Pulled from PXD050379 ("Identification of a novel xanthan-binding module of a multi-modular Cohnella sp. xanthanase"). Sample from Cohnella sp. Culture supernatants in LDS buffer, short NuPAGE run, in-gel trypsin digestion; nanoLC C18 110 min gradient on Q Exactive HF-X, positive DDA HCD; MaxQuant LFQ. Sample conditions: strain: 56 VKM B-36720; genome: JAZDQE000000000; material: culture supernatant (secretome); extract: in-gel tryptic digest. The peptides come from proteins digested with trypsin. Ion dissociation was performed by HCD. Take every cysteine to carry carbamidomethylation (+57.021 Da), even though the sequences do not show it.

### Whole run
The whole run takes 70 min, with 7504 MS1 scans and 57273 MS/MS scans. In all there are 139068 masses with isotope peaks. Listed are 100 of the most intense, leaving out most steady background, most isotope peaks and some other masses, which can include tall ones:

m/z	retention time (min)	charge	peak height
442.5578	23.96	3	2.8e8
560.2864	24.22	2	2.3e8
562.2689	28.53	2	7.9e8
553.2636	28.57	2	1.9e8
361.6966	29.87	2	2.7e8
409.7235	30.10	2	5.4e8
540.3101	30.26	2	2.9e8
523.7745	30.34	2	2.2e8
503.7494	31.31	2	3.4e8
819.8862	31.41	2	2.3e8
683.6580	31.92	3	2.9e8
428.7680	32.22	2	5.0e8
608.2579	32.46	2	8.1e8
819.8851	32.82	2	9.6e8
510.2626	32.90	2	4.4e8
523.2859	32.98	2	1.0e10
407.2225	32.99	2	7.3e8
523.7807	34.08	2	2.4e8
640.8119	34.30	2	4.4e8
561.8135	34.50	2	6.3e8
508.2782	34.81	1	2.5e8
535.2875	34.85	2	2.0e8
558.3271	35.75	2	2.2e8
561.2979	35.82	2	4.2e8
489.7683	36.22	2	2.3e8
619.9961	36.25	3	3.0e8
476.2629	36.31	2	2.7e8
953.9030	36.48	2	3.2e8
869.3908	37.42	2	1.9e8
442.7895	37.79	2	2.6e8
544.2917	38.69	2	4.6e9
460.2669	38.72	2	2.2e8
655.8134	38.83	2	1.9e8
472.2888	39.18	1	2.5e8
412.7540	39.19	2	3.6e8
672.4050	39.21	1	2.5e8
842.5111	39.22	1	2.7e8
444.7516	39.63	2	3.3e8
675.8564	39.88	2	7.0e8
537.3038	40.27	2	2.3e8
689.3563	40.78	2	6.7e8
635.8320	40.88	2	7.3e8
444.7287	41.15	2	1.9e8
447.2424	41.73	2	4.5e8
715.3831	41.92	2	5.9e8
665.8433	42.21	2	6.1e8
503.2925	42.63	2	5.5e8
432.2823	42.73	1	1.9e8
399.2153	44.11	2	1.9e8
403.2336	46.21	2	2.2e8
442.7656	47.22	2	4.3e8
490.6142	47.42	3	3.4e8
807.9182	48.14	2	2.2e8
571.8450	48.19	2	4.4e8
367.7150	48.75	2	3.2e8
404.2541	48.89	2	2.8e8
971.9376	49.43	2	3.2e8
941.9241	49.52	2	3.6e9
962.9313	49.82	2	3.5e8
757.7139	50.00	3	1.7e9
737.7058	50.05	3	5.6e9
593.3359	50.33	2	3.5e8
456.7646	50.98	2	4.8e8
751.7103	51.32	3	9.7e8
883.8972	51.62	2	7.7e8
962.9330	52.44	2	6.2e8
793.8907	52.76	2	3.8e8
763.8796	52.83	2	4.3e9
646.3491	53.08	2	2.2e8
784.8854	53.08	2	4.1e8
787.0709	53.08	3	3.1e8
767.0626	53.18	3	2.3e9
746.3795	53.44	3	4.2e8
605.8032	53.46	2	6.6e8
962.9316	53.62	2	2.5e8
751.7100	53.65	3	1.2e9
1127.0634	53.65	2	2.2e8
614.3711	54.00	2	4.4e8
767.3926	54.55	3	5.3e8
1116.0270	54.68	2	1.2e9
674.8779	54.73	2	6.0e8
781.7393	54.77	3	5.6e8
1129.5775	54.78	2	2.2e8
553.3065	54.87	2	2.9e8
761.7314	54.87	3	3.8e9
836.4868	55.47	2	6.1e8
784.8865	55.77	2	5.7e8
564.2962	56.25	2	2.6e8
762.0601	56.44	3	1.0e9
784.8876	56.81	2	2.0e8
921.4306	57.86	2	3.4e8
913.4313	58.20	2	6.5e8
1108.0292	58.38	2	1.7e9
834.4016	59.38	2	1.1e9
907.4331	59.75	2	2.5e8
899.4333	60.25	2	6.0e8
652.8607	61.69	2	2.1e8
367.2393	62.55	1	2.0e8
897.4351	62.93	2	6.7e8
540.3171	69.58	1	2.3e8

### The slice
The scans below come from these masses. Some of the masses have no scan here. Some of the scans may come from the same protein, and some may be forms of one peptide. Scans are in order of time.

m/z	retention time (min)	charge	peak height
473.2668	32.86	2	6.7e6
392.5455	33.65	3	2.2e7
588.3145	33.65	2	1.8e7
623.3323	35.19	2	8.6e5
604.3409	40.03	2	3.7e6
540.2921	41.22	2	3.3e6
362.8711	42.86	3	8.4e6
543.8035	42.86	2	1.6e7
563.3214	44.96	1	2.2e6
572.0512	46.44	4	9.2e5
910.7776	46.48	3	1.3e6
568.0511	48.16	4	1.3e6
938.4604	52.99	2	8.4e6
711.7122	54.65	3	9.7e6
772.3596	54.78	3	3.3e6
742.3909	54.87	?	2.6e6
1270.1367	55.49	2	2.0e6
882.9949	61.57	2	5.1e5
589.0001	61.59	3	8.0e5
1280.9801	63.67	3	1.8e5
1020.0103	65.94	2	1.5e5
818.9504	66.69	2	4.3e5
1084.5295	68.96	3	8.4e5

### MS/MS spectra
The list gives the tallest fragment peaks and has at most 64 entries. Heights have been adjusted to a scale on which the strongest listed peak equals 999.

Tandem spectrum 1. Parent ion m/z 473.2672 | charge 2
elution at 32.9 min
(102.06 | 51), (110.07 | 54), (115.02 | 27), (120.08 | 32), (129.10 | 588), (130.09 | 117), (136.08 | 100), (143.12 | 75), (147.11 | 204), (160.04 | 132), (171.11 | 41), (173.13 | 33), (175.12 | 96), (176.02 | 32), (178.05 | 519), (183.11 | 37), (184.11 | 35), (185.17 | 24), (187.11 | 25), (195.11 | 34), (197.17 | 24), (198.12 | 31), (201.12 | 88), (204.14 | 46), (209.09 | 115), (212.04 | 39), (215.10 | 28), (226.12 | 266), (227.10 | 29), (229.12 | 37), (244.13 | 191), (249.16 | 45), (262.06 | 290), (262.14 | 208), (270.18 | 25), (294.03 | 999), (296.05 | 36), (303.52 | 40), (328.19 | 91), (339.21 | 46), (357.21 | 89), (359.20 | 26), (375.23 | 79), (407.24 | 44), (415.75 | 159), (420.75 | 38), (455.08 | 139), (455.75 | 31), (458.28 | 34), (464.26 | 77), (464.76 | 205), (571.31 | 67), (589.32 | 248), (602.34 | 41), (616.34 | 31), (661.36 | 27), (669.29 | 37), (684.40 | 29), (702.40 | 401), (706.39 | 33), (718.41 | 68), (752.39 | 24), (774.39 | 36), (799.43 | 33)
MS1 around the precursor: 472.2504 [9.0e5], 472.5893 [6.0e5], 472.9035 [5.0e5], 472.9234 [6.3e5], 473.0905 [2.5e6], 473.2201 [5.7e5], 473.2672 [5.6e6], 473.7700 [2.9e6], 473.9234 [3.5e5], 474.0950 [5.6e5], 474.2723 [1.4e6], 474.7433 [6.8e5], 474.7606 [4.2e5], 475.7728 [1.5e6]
Possible sequences:
- DKIDVIDK: 0.98
Labelled peaks: {"129.10": "y1-H2O", "702.40": "y6", "226.12": "b2-H2O", "589.32": "y5", "262.14": "y2", "464.76": "precursor-NH3 2+", "147.11": "y1", "244.13": "b2", "415.75": "y7 2+", "130.09": "y1-NH3", "328.19": "int. IDV", "357.21": "b3", "375.23": "y3", "464.26": "precursor-H2O 2+", "571.31": "b5", "339.21": "b3-H2O", "407.24": "y7-NH3 2+", "799.43": "b7", "684.40": "b6", "227.10": "b2-NH3"}

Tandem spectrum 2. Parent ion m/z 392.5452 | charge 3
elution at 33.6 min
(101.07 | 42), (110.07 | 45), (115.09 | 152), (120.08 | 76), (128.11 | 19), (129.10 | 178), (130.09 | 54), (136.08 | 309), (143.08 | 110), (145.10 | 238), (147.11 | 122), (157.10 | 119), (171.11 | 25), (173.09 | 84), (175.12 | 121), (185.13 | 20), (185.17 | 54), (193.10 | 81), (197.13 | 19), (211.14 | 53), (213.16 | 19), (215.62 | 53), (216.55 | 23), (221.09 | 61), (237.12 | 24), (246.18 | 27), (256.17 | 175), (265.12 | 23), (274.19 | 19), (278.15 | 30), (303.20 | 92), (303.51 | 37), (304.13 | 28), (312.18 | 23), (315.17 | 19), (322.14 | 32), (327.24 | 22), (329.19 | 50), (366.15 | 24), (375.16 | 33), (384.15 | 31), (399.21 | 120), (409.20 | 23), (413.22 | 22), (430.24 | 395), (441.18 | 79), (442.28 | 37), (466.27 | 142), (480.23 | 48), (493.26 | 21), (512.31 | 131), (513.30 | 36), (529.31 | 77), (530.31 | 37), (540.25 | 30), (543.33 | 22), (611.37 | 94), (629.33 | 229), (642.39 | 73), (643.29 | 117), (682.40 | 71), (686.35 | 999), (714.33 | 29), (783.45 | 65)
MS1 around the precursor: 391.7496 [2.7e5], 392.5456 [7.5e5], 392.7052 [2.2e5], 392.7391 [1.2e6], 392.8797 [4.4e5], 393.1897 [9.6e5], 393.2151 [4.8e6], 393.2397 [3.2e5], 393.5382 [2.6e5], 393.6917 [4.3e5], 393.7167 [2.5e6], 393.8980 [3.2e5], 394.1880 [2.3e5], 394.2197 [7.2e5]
Possible sequences:
- TAGYTAVISHR: 0.99
Labelled peaks: {"136.08": "imm. Y", "145.10": "a2", "175.12": "y1", "399.21": "y3", "611.37": "y5", "173.09": "b2", "682.40": "y6", "783.45": "y7", "110.07": "imm. H", "322.14": "int. GYT", "304.13": "int. GYT-H2O", "312.18": "y2", "493.26": "y9-H2O 2+"}
Likely co-fragmented peptide: VGYYGVK, 2+, precursor 393.21. Ions: y1 147.11, b2 157.10, y2 246.18, y3 303.20, y4 466.27, b5 540.25, y5 629.33, y6 686.35

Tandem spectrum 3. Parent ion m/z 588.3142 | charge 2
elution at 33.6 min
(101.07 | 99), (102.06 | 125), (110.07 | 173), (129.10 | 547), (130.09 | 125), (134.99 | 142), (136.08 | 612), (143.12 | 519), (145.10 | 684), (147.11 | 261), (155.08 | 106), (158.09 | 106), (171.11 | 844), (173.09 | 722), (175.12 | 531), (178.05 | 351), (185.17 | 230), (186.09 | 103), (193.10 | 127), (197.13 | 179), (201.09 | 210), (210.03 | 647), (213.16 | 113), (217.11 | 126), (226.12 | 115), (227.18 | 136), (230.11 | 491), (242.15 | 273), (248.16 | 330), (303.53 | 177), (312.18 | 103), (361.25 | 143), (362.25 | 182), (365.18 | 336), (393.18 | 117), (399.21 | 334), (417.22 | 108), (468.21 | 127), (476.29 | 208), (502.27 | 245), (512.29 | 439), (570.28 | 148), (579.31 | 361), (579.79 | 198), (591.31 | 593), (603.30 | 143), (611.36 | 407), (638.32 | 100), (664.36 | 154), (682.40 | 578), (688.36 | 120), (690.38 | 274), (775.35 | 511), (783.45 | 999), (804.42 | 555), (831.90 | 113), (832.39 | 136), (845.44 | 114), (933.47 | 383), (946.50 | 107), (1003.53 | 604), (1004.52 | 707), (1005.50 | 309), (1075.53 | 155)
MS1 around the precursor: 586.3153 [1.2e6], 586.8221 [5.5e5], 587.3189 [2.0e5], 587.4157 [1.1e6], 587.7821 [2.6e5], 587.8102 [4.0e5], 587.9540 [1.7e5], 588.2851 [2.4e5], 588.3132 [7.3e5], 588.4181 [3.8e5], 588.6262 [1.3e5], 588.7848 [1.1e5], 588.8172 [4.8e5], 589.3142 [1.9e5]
Same neutral mass as scan 2, at another charge and at about the same time. Recurring here: scan 2's b2, y1, y2, y3, y5, y6 and y7.
Possible sequences:
- TAGYTAVISHR: 0.99
Labelled peaks: {"783.45": "y7", "171.11": "int. AV", "173.09": "b2", "145.10": "a2", "136.08": "imm. Y", "1003.53": "y9", "682.40": "y6", "175.12": "y1", "143.12": "int. AV-CO", "230.11": "b3", "512.29": "y4", "611.36": "y5", "579.31": "precursor-H2O 2+", "365.18": "a4", "399.21": "y3", "502.27": "y9 2+", "185.17": "int. VI-CO", "579.79": "precursor-NH3 2+", "110.07": "imm. H", "393.18": "b4", "213.16": "int. VI", "155.08": "b2-H2O", "158.09": "y1-NH3", "312.18": "y2"}

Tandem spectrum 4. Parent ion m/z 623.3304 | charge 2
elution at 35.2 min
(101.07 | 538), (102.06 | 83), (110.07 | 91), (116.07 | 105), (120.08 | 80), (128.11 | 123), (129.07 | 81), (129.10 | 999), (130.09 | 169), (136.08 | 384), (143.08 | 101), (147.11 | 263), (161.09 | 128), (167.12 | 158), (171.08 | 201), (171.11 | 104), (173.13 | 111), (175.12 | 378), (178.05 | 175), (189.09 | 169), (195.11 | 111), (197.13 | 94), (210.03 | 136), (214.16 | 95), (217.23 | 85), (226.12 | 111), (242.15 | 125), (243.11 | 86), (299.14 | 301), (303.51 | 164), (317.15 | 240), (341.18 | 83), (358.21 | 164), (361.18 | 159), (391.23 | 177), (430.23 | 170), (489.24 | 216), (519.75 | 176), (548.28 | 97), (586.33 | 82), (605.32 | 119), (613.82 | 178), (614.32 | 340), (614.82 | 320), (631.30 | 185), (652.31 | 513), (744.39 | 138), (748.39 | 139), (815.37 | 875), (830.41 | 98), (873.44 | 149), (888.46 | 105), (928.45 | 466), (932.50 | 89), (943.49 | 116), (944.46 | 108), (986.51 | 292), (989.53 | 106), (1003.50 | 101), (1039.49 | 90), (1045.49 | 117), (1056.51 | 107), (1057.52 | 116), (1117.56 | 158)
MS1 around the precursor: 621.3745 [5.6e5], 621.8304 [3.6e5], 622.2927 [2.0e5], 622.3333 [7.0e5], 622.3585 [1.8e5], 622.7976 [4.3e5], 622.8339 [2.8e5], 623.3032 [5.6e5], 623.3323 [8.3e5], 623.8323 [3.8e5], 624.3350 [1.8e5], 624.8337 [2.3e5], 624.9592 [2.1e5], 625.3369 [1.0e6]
Possible sequences:
- KMIELDGTPNK: 0.99
Labelled peaks: {"129.10": "y1-H2O", "614.32": "precursor-H2O 2+", "614.82": "precursor-NH3 2+", "986.51": "y9", "147.11": "y1", "631.30": "y6", "130.09": "y1-NH3", "358.21": "y3", "1117.56": "y10", "873.44": "y8", "744.39": "y7", "888.46": "b8", "243.11": "b2-NH3", "102.06": "imm. E", "341.18": "y3-NH3"}

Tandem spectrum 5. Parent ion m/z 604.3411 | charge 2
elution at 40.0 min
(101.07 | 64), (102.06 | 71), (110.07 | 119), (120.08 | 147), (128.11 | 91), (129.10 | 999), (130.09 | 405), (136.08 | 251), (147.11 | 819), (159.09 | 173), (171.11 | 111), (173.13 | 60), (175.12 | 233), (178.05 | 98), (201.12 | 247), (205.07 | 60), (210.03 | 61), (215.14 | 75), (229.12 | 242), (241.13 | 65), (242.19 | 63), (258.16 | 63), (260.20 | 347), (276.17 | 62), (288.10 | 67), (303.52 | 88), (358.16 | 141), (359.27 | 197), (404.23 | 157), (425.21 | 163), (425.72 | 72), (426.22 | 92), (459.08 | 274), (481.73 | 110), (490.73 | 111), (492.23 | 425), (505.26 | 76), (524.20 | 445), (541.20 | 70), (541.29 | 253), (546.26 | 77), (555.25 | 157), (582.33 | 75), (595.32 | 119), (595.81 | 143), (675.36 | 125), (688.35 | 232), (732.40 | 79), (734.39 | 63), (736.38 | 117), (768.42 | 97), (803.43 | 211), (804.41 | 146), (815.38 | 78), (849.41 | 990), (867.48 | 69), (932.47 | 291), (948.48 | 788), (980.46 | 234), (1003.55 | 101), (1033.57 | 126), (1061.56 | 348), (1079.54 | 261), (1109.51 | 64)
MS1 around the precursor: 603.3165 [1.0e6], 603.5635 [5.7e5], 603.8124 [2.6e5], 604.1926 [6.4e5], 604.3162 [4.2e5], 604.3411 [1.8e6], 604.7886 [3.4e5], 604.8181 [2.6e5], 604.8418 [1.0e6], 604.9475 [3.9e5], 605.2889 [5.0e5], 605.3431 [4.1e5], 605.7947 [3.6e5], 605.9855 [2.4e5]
Possible sequences:
- TREIYADVIK: 0.90
Labelled peaks: {"129.10": "y1-H2O", "849.41": "b7", "147.11": "y1", "948.48": "b8", "130.09": "y1-NH3", "1061.56": "b9", "260.20": "y2", "136.08": "imm. Y", "359.27": "y3", "425.21": "b7 2+", "1033.57": "a9", "102.06": "imm. E", "241.13": "b2-NH3", "242.19": "y2-H2O"}

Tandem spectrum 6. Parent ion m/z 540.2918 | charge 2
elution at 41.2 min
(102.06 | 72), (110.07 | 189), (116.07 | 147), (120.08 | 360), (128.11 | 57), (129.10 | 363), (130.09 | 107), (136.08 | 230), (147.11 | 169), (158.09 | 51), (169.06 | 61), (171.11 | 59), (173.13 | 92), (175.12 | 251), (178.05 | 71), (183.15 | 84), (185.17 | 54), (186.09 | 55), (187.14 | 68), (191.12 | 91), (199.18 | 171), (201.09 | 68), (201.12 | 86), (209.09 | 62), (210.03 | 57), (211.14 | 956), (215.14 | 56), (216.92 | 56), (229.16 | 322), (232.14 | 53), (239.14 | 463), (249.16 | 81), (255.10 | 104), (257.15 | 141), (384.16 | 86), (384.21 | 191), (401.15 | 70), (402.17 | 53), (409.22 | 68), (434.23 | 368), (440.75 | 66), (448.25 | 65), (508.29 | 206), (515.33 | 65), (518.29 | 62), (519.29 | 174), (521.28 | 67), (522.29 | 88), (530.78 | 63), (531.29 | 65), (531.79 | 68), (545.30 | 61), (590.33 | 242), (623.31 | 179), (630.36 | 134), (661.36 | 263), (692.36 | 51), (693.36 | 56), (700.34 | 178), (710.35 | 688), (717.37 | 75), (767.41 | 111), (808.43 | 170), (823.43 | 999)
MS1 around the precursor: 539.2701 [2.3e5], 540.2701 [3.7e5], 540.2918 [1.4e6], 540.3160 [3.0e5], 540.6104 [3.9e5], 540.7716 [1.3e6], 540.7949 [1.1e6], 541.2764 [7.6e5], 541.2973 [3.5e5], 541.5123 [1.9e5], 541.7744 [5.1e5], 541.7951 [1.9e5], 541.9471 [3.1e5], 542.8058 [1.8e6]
Possible sequences:
- [Acetyl]-TIISDVYAR: 0.99
Labelled peaks: {"823.43": "y7", "710.35": "y6", "239.14": "b2-H2O", "229.16": "a2", "175.12": "y1", "136.08": "imm. Y", "508.29": "y4", "623.31": "y5", "116.07": "a1", "257.15": "b2", "409.22": "y3", "158.09": "y1-NH3"}

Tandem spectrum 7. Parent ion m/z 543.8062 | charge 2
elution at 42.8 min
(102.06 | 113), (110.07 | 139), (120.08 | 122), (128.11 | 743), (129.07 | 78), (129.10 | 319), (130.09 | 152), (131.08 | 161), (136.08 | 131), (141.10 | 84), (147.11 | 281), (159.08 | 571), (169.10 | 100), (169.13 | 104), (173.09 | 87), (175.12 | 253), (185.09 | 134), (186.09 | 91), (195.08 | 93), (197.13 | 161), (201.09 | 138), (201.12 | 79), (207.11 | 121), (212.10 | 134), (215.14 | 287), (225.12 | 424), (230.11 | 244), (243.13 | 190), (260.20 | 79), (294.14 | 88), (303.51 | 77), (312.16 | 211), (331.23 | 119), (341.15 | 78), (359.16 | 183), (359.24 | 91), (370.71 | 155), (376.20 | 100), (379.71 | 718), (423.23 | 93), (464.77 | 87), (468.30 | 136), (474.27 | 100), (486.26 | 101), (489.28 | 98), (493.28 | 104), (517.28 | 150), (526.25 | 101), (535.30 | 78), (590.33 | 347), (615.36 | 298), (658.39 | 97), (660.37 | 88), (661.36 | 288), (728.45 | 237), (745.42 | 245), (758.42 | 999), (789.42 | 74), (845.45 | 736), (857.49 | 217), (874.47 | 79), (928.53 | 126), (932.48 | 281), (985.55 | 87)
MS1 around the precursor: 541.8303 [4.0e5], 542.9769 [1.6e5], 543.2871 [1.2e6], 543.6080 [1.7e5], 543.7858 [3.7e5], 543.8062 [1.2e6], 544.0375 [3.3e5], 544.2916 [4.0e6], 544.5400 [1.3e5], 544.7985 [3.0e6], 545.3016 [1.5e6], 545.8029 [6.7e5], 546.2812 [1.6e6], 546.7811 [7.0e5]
Possible sequences:
- AGTEIFHALK: 0.90
Labelled peaks: {"129.10": "y1-H2O", "615.36": "y5", "147.11": "y1", "230.11": "b3", "728.45": "y6", "857.49": "y7", "359.16": "b4", "130.09": "y1-NH3", "110.07": "imm. H", "468.30": "y4", "212.10": "b3-H2O", "120.08": "imm. F", "331.23": "y3", "102.06": "imm. E", "260.20": "y2", "341.15": "b4-H2O", "129.07": "b2"}

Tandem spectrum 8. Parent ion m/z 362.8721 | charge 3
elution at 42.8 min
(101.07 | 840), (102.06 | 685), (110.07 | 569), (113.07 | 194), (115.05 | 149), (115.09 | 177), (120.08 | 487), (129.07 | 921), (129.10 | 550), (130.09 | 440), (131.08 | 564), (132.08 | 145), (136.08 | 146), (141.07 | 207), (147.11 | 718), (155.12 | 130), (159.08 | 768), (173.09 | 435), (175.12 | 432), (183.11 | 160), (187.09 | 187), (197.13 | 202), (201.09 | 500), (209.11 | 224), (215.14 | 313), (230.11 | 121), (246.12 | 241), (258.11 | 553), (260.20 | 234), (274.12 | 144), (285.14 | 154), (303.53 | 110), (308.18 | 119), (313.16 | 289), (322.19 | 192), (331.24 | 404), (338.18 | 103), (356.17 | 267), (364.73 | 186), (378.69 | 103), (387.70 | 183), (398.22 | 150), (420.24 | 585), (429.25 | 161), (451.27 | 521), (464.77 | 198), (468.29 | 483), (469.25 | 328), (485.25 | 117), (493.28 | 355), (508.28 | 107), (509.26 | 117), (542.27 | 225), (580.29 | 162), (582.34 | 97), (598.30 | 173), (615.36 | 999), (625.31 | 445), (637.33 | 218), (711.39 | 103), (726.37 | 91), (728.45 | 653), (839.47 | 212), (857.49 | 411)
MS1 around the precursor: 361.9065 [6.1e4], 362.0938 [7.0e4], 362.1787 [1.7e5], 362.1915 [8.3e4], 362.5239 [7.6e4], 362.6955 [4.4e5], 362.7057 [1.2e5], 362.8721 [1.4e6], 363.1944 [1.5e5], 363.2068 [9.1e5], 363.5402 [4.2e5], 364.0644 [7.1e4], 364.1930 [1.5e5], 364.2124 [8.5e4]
The same neutral mass as scan 7, at another charge and at about the same time. Recurring here: that scan's b3, y1, y2, y3, y4, y5, y6 and y7.
Possible sequences:
- AGTEIFHALK: 0.99
Labelled peaks: {"615.36": "y5", "129.07": "b2", "101.07": "a2", "159.08": "int. GT", "147.11": "y1", "102.06": "imm. E", "728.45": "y6", "420.24": "y7-H2O 2+", "110.07": "imm. H", "131.08": "int. GT-CO", "129.10": "y1-H2O", "451.27": "y4-NH3", "120.08": "imm. F", "468.29": "y4", "130.09": "y1-NH3", "857.49": "y7", "331.24": "y3", "356.17": "int. FHA", "260.20": "y2", "209.11": "int. HA", "839.47": "y7-H2O", "141.07": "int. GT-H2O", "322.19": "int. HAL", "364.73": "y6 2+", "429.25": "y7 2+", "285.14": "int. FH", "398.22": "int. IFH", "230.11": "b3", "308.18": "y5 2+"}

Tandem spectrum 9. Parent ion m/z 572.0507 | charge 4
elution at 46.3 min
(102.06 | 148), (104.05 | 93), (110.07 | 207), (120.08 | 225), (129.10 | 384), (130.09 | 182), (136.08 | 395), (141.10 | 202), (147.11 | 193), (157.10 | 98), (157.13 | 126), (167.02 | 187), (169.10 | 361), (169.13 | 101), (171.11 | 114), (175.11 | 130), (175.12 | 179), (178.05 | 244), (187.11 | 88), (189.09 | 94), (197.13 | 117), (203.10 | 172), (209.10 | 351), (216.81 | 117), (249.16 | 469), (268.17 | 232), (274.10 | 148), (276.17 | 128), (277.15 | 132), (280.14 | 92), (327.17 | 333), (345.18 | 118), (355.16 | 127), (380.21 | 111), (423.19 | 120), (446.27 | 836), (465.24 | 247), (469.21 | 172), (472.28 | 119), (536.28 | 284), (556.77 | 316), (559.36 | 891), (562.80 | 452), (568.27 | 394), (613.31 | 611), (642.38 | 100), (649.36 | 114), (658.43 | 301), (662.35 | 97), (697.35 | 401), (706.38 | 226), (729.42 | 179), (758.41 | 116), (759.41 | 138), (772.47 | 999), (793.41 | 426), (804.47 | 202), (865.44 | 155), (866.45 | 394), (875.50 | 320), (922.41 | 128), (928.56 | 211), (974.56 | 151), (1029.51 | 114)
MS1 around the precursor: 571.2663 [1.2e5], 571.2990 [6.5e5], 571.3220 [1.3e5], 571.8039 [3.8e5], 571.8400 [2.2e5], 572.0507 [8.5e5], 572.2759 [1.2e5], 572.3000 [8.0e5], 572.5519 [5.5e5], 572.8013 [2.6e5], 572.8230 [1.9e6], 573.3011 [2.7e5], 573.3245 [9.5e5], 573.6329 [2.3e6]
Possible sequences:
- AHASTEGIAHHLPAVSGLLM[Oxidation]EK: 0.80
- AHASTEGIAHHIPAVSGLLM[Oxidation]EK: 0.20
Labelled peaks, taking the likeliest candidate: {"613.31": "b12 2+", "793.41": "y7", "697.35": "b14 2+", "866.45": "b18-H2O 2+", "129.10": "y1-H2O", "209.10": "b2", "556.77": "b11 2+", "536.28": "y4", "465.24": "b14 3+", "268.17": "int. PAV", "706.38": "y6", "110.07": "imm. H", "147.11": "y1", "130.09": "y1-NH3", "729.42": "y7-CH4SO", "102.06": "imm. E", "423.19": "y3", "472.28": "y4-CH4SO", "345.18": "y6-NH3 2+", "649.36": "y5", "642.38": "y6-CH4SO", "104.05": "imm. M", "280.14": "b3"}
Likely co-fragmented peptide: ESGVNVIGLTR, 2+, precursor 572.82. Ions: y1 175.12, b3 274.10, y2 276.17, y4 446.27, y5 559.36, y6 658.43, y7 772.47, y9 928.56

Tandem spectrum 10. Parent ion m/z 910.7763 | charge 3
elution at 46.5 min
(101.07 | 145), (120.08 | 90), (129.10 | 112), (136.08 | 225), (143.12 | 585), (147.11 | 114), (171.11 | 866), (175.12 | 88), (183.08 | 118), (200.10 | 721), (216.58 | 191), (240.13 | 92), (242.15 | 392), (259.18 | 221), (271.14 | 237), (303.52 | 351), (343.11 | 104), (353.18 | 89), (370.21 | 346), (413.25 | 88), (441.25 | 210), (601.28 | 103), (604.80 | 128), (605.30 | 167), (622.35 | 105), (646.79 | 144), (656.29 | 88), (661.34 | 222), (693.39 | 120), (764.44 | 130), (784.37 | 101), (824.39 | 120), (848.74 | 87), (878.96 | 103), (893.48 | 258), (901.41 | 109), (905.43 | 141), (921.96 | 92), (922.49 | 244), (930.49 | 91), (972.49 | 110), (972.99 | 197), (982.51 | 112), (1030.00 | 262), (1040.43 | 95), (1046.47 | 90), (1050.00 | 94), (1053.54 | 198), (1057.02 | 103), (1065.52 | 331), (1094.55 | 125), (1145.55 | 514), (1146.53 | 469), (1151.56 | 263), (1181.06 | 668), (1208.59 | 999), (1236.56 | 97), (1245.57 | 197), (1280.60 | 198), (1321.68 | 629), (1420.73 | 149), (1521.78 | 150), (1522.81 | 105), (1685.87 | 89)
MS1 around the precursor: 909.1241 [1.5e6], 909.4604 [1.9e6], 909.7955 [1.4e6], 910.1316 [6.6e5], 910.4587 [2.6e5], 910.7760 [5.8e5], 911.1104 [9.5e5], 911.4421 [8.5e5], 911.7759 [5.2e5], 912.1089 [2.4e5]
Possible sequences:
- AVAQACADTSAYTVIGGGDSAAAAEKFK: 0.99
Labelled peaks: {"1208.59": "y13", "171.11": "b2", "200.10": "int. AQ", "1181.06": "y24 2+", "1321.68": "y14", "143.12": "a2", "1145.55": "y23 2+", "242.15": "b3", "370.21": "b4", "1065.52": "y22 2+", "1151.56": "y12", "1030.00": "y21 2+", "922.49": "y9", "271.14": "int. AQA", "136.08": "imm. Y", "661.34": "y14 2+", "441.25": "b5", "1280.60": "y26 2+", "972.99": "y20 2+ isotope", "1521.78": "y16", "1420.73": "y15", "101.07": "imm. Q", "764.44": "y7", "604.80": "y13 2+", "1094.55": "y11", "693.39": "y6", "147.11": "y1", "129.10": "y1-H2O", "972.49": "y20 2+", "622.35": "y5", "1057.02": "y22-NH3 2+", "601.28": "b6", "1236.56": "y25-NH3 2+", "921.96": "y19 2+", "120.08": "imm. F", "1046.47": "b11", "353.18": "b4-NH3", "413.25": "a5"}

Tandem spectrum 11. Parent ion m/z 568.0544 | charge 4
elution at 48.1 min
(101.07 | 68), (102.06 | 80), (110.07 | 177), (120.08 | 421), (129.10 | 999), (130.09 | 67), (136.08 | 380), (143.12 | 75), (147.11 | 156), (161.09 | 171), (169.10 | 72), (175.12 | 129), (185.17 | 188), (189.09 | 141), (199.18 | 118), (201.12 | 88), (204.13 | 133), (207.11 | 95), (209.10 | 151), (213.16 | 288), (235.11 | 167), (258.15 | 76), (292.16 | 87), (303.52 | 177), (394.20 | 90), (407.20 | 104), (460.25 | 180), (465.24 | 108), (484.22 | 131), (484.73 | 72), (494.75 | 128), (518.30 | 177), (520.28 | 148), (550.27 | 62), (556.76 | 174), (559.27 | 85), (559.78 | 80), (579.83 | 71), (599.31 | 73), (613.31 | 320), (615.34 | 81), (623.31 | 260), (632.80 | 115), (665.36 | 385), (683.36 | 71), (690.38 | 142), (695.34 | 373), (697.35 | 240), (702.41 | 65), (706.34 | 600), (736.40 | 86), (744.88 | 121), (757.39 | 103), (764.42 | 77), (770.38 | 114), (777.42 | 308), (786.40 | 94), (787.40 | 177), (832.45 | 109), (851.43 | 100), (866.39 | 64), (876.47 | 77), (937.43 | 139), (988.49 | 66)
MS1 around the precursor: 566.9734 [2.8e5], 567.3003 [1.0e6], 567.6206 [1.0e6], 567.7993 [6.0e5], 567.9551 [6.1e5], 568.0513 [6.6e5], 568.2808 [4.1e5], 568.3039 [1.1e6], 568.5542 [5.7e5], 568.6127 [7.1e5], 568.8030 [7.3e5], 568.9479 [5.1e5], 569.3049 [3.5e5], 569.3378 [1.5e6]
Possible sequences:
- AHASTEGIAHHLPAVSGLLMEK: 0.75
- AHASTEGIAHHIPAVSGLLMEK: 0.15
Labelled peaks, taking the likeliest candidate: {"129.10": "y1-H2O", "613.31": "b12 2+", "777.42": "y7", "697.35": "b14 2+", "110.07": "imm. H", "556.76": "b11 2+", "147.11": "y1", "209.10": "b2", "520.28": "y4", "690.38": "y6", "465.24": "b14 3+", "407.20": "y3", "102.06": "imm. E", "258.15": "y2-H2O", "130.09": "y1-NH3"}

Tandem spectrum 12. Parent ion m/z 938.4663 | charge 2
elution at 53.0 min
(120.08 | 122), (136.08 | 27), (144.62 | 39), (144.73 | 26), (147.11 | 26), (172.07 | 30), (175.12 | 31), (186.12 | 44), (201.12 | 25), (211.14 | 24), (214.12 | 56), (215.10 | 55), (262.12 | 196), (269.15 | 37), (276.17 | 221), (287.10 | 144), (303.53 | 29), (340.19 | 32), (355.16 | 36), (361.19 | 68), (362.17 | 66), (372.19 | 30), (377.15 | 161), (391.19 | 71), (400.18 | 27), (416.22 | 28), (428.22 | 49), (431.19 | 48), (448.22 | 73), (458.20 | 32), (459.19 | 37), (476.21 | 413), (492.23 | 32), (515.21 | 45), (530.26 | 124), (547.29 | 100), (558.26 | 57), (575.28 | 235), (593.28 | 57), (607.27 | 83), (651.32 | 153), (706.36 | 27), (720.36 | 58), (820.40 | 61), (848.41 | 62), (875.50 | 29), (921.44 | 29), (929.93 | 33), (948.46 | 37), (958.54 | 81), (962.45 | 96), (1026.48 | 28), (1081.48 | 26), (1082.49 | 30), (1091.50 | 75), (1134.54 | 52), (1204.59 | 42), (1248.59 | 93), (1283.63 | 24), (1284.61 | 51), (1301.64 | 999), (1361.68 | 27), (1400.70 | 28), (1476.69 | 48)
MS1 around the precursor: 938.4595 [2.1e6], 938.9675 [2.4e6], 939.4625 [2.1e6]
Possible sequences:
- VDFNVPLENGAITDDTR: 0.99
Labelled peaks: {"1301.64": "y12", "476.21": "b4", "575.28": "b5", "276.17": "y2", "262.12": "int. FN", "377.15": "int. DFN", "651.32": "y12 2+", "120.08": "imm. F", "547.29": "a5", "962.45": "y9", "607.27": "y5", "1091.50": "y10", "448.22": "a4", "391.19": "y3", "361.19": "int. FNV", "362.17": "b3", "848.41": "y8", "720.36": "y6", "558.26": "b5-NH3", "214.12": "int. NV", "215.10": "b2", "1284.61": "y12-NH3", "186.12": "int. NV-CO", "1204.59": "y11", "459.19": "b4-NH3", "340.19": "int. PLE", "458.20": "b4-H2O", "175.12": "y1", "172.07": "int. NG", "1400.70": "y13", "211.14": "int. PL", "1283.63": "y12-H2O"}

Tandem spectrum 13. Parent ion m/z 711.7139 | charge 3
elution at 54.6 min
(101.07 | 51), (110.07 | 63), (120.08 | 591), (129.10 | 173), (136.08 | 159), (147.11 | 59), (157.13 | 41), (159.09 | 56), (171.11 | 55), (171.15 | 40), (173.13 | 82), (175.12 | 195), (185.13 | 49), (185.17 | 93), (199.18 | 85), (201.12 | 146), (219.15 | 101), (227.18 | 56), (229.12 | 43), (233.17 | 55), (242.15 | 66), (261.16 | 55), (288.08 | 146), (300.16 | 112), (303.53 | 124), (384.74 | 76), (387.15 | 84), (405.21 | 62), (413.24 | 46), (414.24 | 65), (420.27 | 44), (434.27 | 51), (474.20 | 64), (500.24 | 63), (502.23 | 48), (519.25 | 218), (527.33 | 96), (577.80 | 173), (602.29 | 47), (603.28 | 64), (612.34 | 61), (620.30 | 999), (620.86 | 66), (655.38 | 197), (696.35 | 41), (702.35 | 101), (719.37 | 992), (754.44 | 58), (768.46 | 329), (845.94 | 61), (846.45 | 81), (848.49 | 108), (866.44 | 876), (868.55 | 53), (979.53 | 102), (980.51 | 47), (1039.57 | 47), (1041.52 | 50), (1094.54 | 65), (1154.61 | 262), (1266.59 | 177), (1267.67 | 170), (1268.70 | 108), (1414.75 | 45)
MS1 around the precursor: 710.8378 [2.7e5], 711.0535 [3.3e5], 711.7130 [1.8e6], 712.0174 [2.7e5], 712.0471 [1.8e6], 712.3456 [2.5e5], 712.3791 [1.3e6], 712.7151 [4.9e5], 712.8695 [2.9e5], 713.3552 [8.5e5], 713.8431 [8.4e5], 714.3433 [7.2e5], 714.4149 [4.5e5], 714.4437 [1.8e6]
Possible sequences:
- LGDKIQLVGDDLFVTNTER: 0.99
Labelled peaks: {"620.30": "y5", "719.37": "y6", "866.44": "y7", "120.08": "imm. F", "768.46": "b7", "1154.61": "b11", "519.25": "y4", "655.38": "b6", "175.12": "y1", "1266.59": "y11", "577.80": "b11 2+", "1267.67": "b12", "288.08": "int. GDD", "201.12": "int. VT", "979.53": "y8", "702.35": "y6-NH3", "527.33": "b5", "387.15": "int. VGDD", "173.13": "int. VT-CO", "384.74": "b7 2+", "242.15": "int. IQ", "1094.54": "y9", "414.24": "b4", "603.28": "y5-NH3", "405.21": "y3", "171.11": "b2", "233.17": "int. LF-CO", "261.16": "int. LF", "101.07": "imm. Q", "434.27": "b8 2+", "502.23": "y4-NH3", "602.29": "y5-H2O", "1039.57": "b10", "1414.75": "b13", "229.12": "int. DL"}

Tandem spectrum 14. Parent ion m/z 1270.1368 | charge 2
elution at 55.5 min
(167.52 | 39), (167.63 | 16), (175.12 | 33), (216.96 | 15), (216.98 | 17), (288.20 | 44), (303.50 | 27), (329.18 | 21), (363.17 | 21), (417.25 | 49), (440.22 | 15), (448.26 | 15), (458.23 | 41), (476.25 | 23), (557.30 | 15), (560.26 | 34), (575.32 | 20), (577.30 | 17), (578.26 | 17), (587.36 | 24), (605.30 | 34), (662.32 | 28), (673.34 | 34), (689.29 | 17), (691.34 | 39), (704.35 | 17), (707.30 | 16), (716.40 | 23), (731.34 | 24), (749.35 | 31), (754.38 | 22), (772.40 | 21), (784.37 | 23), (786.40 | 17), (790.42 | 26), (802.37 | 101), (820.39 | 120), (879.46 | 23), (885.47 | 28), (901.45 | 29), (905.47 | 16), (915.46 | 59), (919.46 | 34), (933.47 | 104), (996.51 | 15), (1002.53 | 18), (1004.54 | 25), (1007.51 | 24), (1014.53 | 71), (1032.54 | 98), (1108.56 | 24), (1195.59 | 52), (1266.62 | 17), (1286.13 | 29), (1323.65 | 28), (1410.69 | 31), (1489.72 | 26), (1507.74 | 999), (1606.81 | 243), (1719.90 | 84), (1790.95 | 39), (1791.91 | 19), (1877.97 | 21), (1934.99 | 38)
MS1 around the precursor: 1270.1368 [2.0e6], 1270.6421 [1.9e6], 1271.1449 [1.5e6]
Possible sequences:
- LESGAFGSAIVPSGASTGAYEAVELR: 0.99
Labelled peaks: {"1507.74": "y15", "1606.81": "y16", "820.39": "b9", "933.47": "b10", "802.37": "b9-H2O", "1032.54": "b11", "1719.90": "y17", "1014.53": "b11-H2O", "915.46": "b10-H2O", "1195.59": "y11", "417.25": "y3", "288.20": "y2", "458.23": "b5", "1790.95": "y18", "1934.99": "y20", "605.30": "b6", "175.12": "y1", "749.35": "b8", "1410.69": "y14", "1323.65": "y13", "662.32": "b7", "1489.72": "y15-H2O", "1004.54": "a11", "1108.56": "y10", "587.36": "y5", "731.34": "b8-H2O", "1007.51": "y9", "716.40": "y6", "879.46": "y7", "754.38": "y15 2+", "363.17": "int. SGAF", "1877.97": "y19", "329.18": "int. GSAI", "577.30": "a6", "1266.62": "y12", "440.22": "b5-H2O"}

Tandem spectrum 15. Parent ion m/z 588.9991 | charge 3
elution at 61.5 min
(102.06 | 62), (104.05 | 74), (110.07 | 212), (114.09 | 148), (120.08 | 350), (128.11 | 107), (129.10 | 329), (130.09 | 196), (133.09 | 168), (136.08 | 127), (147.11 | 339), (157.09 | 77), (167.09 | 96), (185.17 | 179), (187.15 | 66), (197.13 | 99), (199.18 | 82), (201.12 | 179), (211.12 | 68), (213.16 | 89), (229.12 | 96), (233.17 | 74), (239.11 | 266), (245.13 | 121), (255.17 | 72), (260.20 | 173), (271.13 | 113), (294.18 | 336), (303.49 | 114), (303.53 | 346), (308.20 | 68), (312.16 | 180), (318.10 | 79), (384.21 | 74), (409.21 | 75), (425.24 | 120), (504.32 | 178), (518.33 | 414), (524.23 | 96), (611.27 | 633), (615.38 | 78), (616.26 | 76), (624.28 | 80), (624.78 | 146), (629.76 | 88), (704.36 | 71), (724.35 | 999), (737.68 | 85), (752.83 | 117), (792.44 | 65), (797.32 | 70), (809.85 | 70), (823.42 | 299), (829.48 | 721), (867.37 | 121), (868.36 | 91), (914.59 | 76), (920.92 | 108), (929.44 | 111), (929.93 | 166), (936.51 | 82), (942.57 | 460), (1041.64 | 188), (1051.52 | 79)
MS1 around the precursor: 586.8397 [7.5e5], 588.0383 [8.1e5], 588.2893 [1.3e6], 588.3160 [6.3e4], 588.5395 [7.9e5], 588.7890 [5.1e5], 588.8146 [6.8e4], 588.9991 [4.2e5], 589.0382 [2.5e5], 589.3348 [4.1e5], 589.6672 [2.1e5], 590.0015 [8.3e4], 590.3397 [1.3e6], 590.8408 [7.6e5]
Possible sequences:
- KLYLPVDLVISDDFK: 0.99
Labelled peaks: {"724.35": "y6", "829.48": "b7", "611.27": "y5", "942.57": "b8", "518.33": "b4", "120.08": "imm. F", "147.11": "y1", "294.18": "y2", "129.10": "y1-H2O", "823.42": "y7", "130.09": "y1-NH3", "1041.64": "b9", "312.16": "int. PVD", "201.12": "int. IS", "185.17": "int. LV-CO", "136.08": "imm. Y", "425.24": "int. LPVD", "197.13": "int. PV", "229.12": "int. DL", "524.23": "y4", "213.16": "int. LV", "936.51": "y8", "318.10": "int. SDD", "1051.52": "y9", "615.38": "b5", "409.21": "y3", "308.20": "b5 2+"}

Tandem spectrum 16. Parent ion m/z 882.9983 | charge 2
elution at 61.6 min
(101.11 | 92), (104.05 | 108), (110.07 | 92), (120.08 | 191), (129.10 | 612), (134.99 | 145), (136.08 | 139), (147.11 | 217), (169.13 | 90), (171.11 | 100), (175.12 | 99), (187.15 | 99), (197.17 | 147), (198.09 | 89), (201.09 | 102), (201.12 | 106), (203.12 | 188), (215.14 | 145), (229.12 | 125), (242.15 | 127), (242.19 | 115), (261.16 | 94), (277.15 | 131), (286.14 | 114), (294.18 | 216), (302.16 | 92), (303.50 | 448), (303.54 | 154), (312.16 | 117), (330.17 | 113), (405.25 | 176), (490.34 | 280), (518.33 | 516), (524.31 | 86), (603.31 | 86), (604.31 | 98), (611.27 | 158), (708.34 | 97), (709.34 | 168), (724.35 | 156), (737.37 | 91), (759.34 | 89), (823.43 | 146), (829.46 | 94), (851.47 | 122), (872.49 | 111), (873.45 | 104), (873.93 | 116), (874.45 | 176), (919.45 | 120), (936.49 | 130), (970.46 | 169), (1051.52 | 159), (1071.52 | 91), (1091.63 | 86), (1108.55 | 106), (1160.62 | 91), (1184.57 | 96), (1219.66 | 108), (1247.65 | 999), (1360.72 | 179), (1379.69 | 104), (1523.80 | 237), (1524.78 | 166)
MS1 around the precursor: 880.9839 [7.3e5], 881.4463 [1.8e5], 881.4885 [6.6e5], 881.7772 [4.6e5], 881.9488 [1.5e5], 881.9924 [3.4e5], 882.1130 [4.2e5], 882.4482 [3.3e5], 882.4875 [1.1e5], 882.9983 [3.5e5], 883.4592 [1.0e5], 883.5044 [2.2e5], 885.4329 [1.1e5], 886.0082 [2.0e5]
Same neutral mass as scan 15, at another charge and at about the same time. Recurring here: scan 15's b4, y1, y2, y5, y6, y7, y8 and y9.
Possible sequences:
- KLYLPVDLVISDDFK: 0.99
Labelled peaks: {"1247.65": "y11", "129.10": "y1-H2O", "518.33": "b4", "490.34": "a4", "1523.80": "y13", "147.11": "y1", "294.18": "y2", "120.08": "imm. F", "1360.72": "y12", "405.25": "b3", "1051.52": "y9", "611.27": "y5", "724.35": "y6", "823.43": "y7", "136.08": "imm. Y", "277.15": "y2-NH3", "936.49": "y8", "312.16": "int. PVD", "242.19": "b2", "101.11": "a1", "524.31": "int. PVDLV"}

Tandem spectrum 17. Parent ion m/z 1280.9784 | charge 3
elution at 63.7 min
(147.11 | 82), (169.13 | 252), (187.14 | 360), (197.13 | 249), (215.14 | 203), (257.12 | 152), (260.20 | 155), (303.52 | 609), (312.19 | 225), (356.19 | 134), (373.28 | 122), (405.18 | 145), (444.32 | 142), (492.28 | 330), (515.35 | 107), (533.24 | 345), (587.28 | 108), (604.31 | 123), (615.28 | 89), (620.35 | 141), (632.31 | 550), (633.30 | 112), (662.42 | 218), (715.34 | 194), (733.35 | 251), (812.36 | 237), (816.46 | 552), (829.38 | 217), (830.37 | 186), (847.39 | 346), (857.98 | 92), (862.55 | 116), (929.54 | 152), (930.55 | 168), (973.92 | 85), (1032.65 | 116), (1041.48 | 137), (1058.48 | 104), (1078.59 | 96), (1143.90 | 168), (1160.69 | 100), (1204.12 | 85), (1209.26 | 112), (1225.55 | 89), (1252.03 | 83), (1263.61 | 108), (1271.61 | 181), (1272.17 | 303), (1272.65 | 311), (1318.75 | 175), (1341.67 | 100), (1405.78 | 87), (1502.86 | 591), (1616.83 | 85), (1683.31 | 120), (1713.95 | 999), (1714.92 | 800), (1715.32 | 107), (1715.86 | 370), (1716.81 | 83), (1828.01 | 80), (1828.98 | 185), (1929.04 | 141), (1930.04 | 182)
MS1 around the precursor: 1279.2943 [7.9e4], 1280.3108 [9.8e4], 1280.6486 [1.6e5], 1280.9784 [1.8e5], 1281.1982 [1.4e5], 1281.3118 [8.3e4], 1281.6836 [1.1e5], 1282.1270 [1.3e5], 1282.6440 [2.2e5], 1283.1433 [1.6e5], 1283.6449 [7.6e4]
Possible sequences:
- TLPVPM[Oxidation]MNIVN[Deamidated]GGAHADNNVDVQEFMVLPVGAPTFK selected as M+1: 0.25
- TLPVPMMNIVNGGAHADNNVDVQEFM[Oxidation]VLPVGAPTFK selected as M+2: 0.25
- TLPVPM[Oxidation]MNIVNGGAHADNNVDVQEFMVLPVGAPTFK selected as M+2: 0.10
- TLPVPMM[Oxidation]NIVNGGAHADNNVDVQEFMVLPVGAPTFK selected as M+2: 0.10
Labelled peaks, taking the likeliest candidate: {"816.46": "y8", "187.14": "a2", "492.28": "y4", "197.13": "b2-H2O", "312.19": "b3", "215.14": "b2", "930.55": "y9 isotope", "929.54": "y9", "620.35": "y6", "1209.26": "y34 3+", "1715.32": "y32 2+", "1341.67": "b13", "147.11": "y1"}

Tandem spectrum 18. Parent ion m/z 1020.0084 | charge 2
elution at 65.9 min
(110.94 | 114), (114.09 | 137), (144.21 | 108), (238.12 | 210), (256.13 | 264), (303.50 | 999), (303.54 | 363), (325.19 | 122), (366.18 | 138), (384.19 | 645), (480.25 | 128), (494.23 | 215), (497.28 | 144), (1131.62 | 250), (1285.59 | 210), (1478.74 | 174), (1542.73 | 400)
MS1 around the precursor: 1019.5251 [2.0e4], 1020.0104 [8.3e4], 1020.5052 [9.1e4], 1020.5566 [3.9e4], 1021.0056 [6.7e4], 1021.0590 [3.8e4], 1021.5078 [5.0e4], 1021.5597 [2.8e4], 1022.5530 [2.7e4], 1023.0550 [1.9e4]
Possible sequences:
- [Acetyl]-VNQIGSLTETFEAIEM[Oxidation]AK: 0.35
Labelled peaks: {"384.19": "b3", "1542.73": "y14", "256.13": "b2", "494.23": "y4", "238.12": "b2-H2O", "1285.59": "y11", "1478.74": "y14-CH4SO", "497.28": "b4", "366.18": "b3-H2O", "114.09": "a1", "480.25": "b4-NH3"}

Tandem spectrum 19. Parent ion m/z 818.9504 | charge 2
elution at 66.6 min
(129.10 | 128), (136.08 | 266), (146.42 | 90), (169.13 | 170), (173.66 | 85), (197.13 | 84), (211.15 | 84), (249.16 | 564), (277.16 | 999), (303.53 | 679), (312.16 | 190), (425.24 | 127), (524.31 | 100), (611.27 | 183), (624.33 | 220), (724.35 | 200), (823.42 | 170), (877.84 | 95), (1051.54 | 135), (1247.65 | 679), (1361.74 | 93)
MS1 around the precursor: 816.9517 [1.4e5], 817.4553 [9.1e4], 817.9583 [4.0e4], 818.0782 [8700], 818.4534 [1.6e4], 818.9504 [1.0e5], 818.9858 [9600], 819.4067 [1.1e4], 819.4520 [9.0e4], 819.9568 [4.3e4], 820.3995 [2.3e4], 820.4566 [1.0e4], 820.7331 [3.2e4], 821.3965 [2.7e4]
Against scan 15, this peptide measures about 128.09 Da lighter. Shared peaks include that scan's y5, y6, y7 and y9.
Possible sequences:
- LYLPVDLVISDDFK: 0.90
Labelled peaks: {"277.16": "b2", "1247.65": "y11", "249.16": "a2", "136.08": "imm. Y", "624.33": "y11 2+", "724.35": "y6", "312.16": "int. PVD", "611.27": "y5", "169.13": "int. PV-CO", "823.42": "y7", "1051.54": "y9", "129.10": "y1-H2O", "425.24": "int. LPVD", "524.31": "int. PVDLV", "197.13": "int. PV"}

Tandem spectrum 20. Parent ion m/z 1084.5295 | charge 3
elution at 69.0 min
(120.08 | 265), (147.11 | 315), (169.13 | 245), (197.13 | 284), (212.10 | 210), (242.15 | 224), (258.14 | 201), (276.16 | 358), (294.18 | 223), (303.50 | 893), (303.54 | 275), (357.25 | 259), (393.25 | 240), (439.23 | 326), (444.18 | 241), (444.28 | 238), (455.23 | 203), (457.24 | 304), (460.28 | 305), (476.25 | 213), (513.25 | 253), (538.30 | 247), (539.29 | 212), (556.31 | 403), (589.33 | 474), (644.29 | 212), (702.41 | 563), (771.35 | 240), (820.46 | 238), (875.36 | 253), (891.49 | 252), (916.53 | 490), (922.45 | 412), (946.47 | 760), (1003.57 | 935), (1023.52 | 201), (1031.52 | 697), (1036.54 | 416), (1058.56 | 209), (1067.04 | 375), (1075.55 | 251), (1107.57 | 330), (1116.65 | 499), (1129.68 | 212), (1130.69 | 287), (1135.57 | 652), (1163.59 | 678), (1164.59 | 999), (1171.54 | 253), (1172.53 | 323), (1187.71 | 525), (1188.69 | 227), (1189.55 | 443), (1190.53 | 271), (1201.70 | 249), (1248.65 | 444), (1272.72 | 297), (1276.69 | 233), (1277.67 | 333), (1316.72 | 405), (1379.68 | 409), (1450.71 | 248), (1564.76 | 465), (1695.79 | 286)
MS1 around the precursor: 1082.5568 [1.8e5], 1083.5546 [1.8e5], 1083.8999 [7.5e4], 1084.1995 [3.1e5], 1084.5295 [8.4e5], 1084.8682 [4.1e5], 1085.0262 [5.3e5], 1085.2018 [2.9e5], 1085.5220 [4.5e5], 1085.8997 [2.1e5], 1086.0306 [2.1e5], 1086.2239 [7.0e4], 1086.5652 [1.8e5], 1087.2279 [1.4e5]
Possible sequences:
- GLNTAVGDEGGFAPNFGSNEEALSTIIEAIEK selected as M+1: 0.85
Labelled peaks: {"1003.57": "y9", "1031.52": "y19 2+", "702.41": "y6", "1187.71": "y11", "1116.65": "y10", "916.53": "y8", "589.33": "y5", "1189.55": "b13", "1316.72": "y12", "556.31": "b6", "1067.04": "y20 2+", "276.16": "y2", "439.23": "b5-H2O", "1172.53": "b13-NH3", "147.11": "y1", "460.28": "y4", "457.24": "b5", "120.08": "imm. F", "1171.54": "b13-H2O", "538.30": "b6-H2O", "539.29": "b6-NH3", "258.14": "y2-H2O"}

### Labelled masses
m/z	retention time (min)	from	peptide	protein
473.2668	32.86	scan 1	DKIDVIDK	pgk
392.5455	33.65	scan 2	TAGYTAVISHR	eno
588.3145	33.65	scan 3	TAGYTAVISHR	eno
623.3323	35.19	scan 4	KMIELDGTPNK	eno
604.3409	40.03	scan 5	TREIYADVIK	pgk
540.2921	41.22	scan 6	[Acetyl]-TIISDVYAR	eno
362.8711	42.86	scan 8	AGTEIFHALK	a variant or close relative of eno
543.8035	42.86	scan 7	AGTEIFHALK	a variant or close relative of eno
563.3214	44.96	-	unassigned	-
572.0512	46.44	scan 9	AHASTEGIAHHLPAVSGLLM[Oxidation]EK (I or L uncertain)	pgk
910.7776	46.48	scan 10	AVAQACADTSAYTVIGGGDSAAAAEKFK	pgk
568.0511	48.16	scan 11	AHASTEGIAHHLPAVSGLLMEK (I or L uncertain)	pgk
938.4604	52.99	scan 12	VDFNVPLENGAITDDTR	a variant or close relative of pgk
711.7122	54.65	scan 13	LGDKIQLVGDDLFVTNTER	eno
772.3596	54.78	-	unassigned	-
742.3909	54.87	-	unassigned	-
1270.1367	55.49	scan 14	LESGAFGSAIVPSGASTGAYEAVELR	eno
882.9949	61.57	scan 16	KLYLPVDLVISDDFK	pgk
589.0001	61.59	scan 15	KLYLPVDLVISDDFK	pgk
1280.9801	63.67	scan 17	TLPVPM[Oxidation]MNIVN[Deamidated]GGAHADNNVDVQEFMVLPVGAPTFK selected as M+1 (only a guess)	eno, if the peptide is right
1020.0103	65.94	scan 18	[Acetyl]-VNQIGSLTETFEAIEM[Oxidation]AK (only a guess)	eno, if the peptide is right
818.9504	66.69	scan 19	LYLPVDLVISDDFK	pgk
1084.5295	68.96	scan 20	GLNTAVGDEGGFAPNFGSNEEALSTIIEAIEK selected as M+1	eno

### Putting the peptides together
- Scans 1, 5, 9, 10, 11, 12, 15, 16 and 19: 7 peptides of Phosphoglycerate kinase (pgk, A0ABT6TPL5, Cohnella hashimotonis) or of its close relatives.
- Scans 2, 3, 4, 6, 7, 8, 13, 14 and 20: 7 peptides of Enolase (eno, A0ABT6TPL8, Cohnella hashimotonis) or of its close relatives. Scans 17 and 18 may belong here too.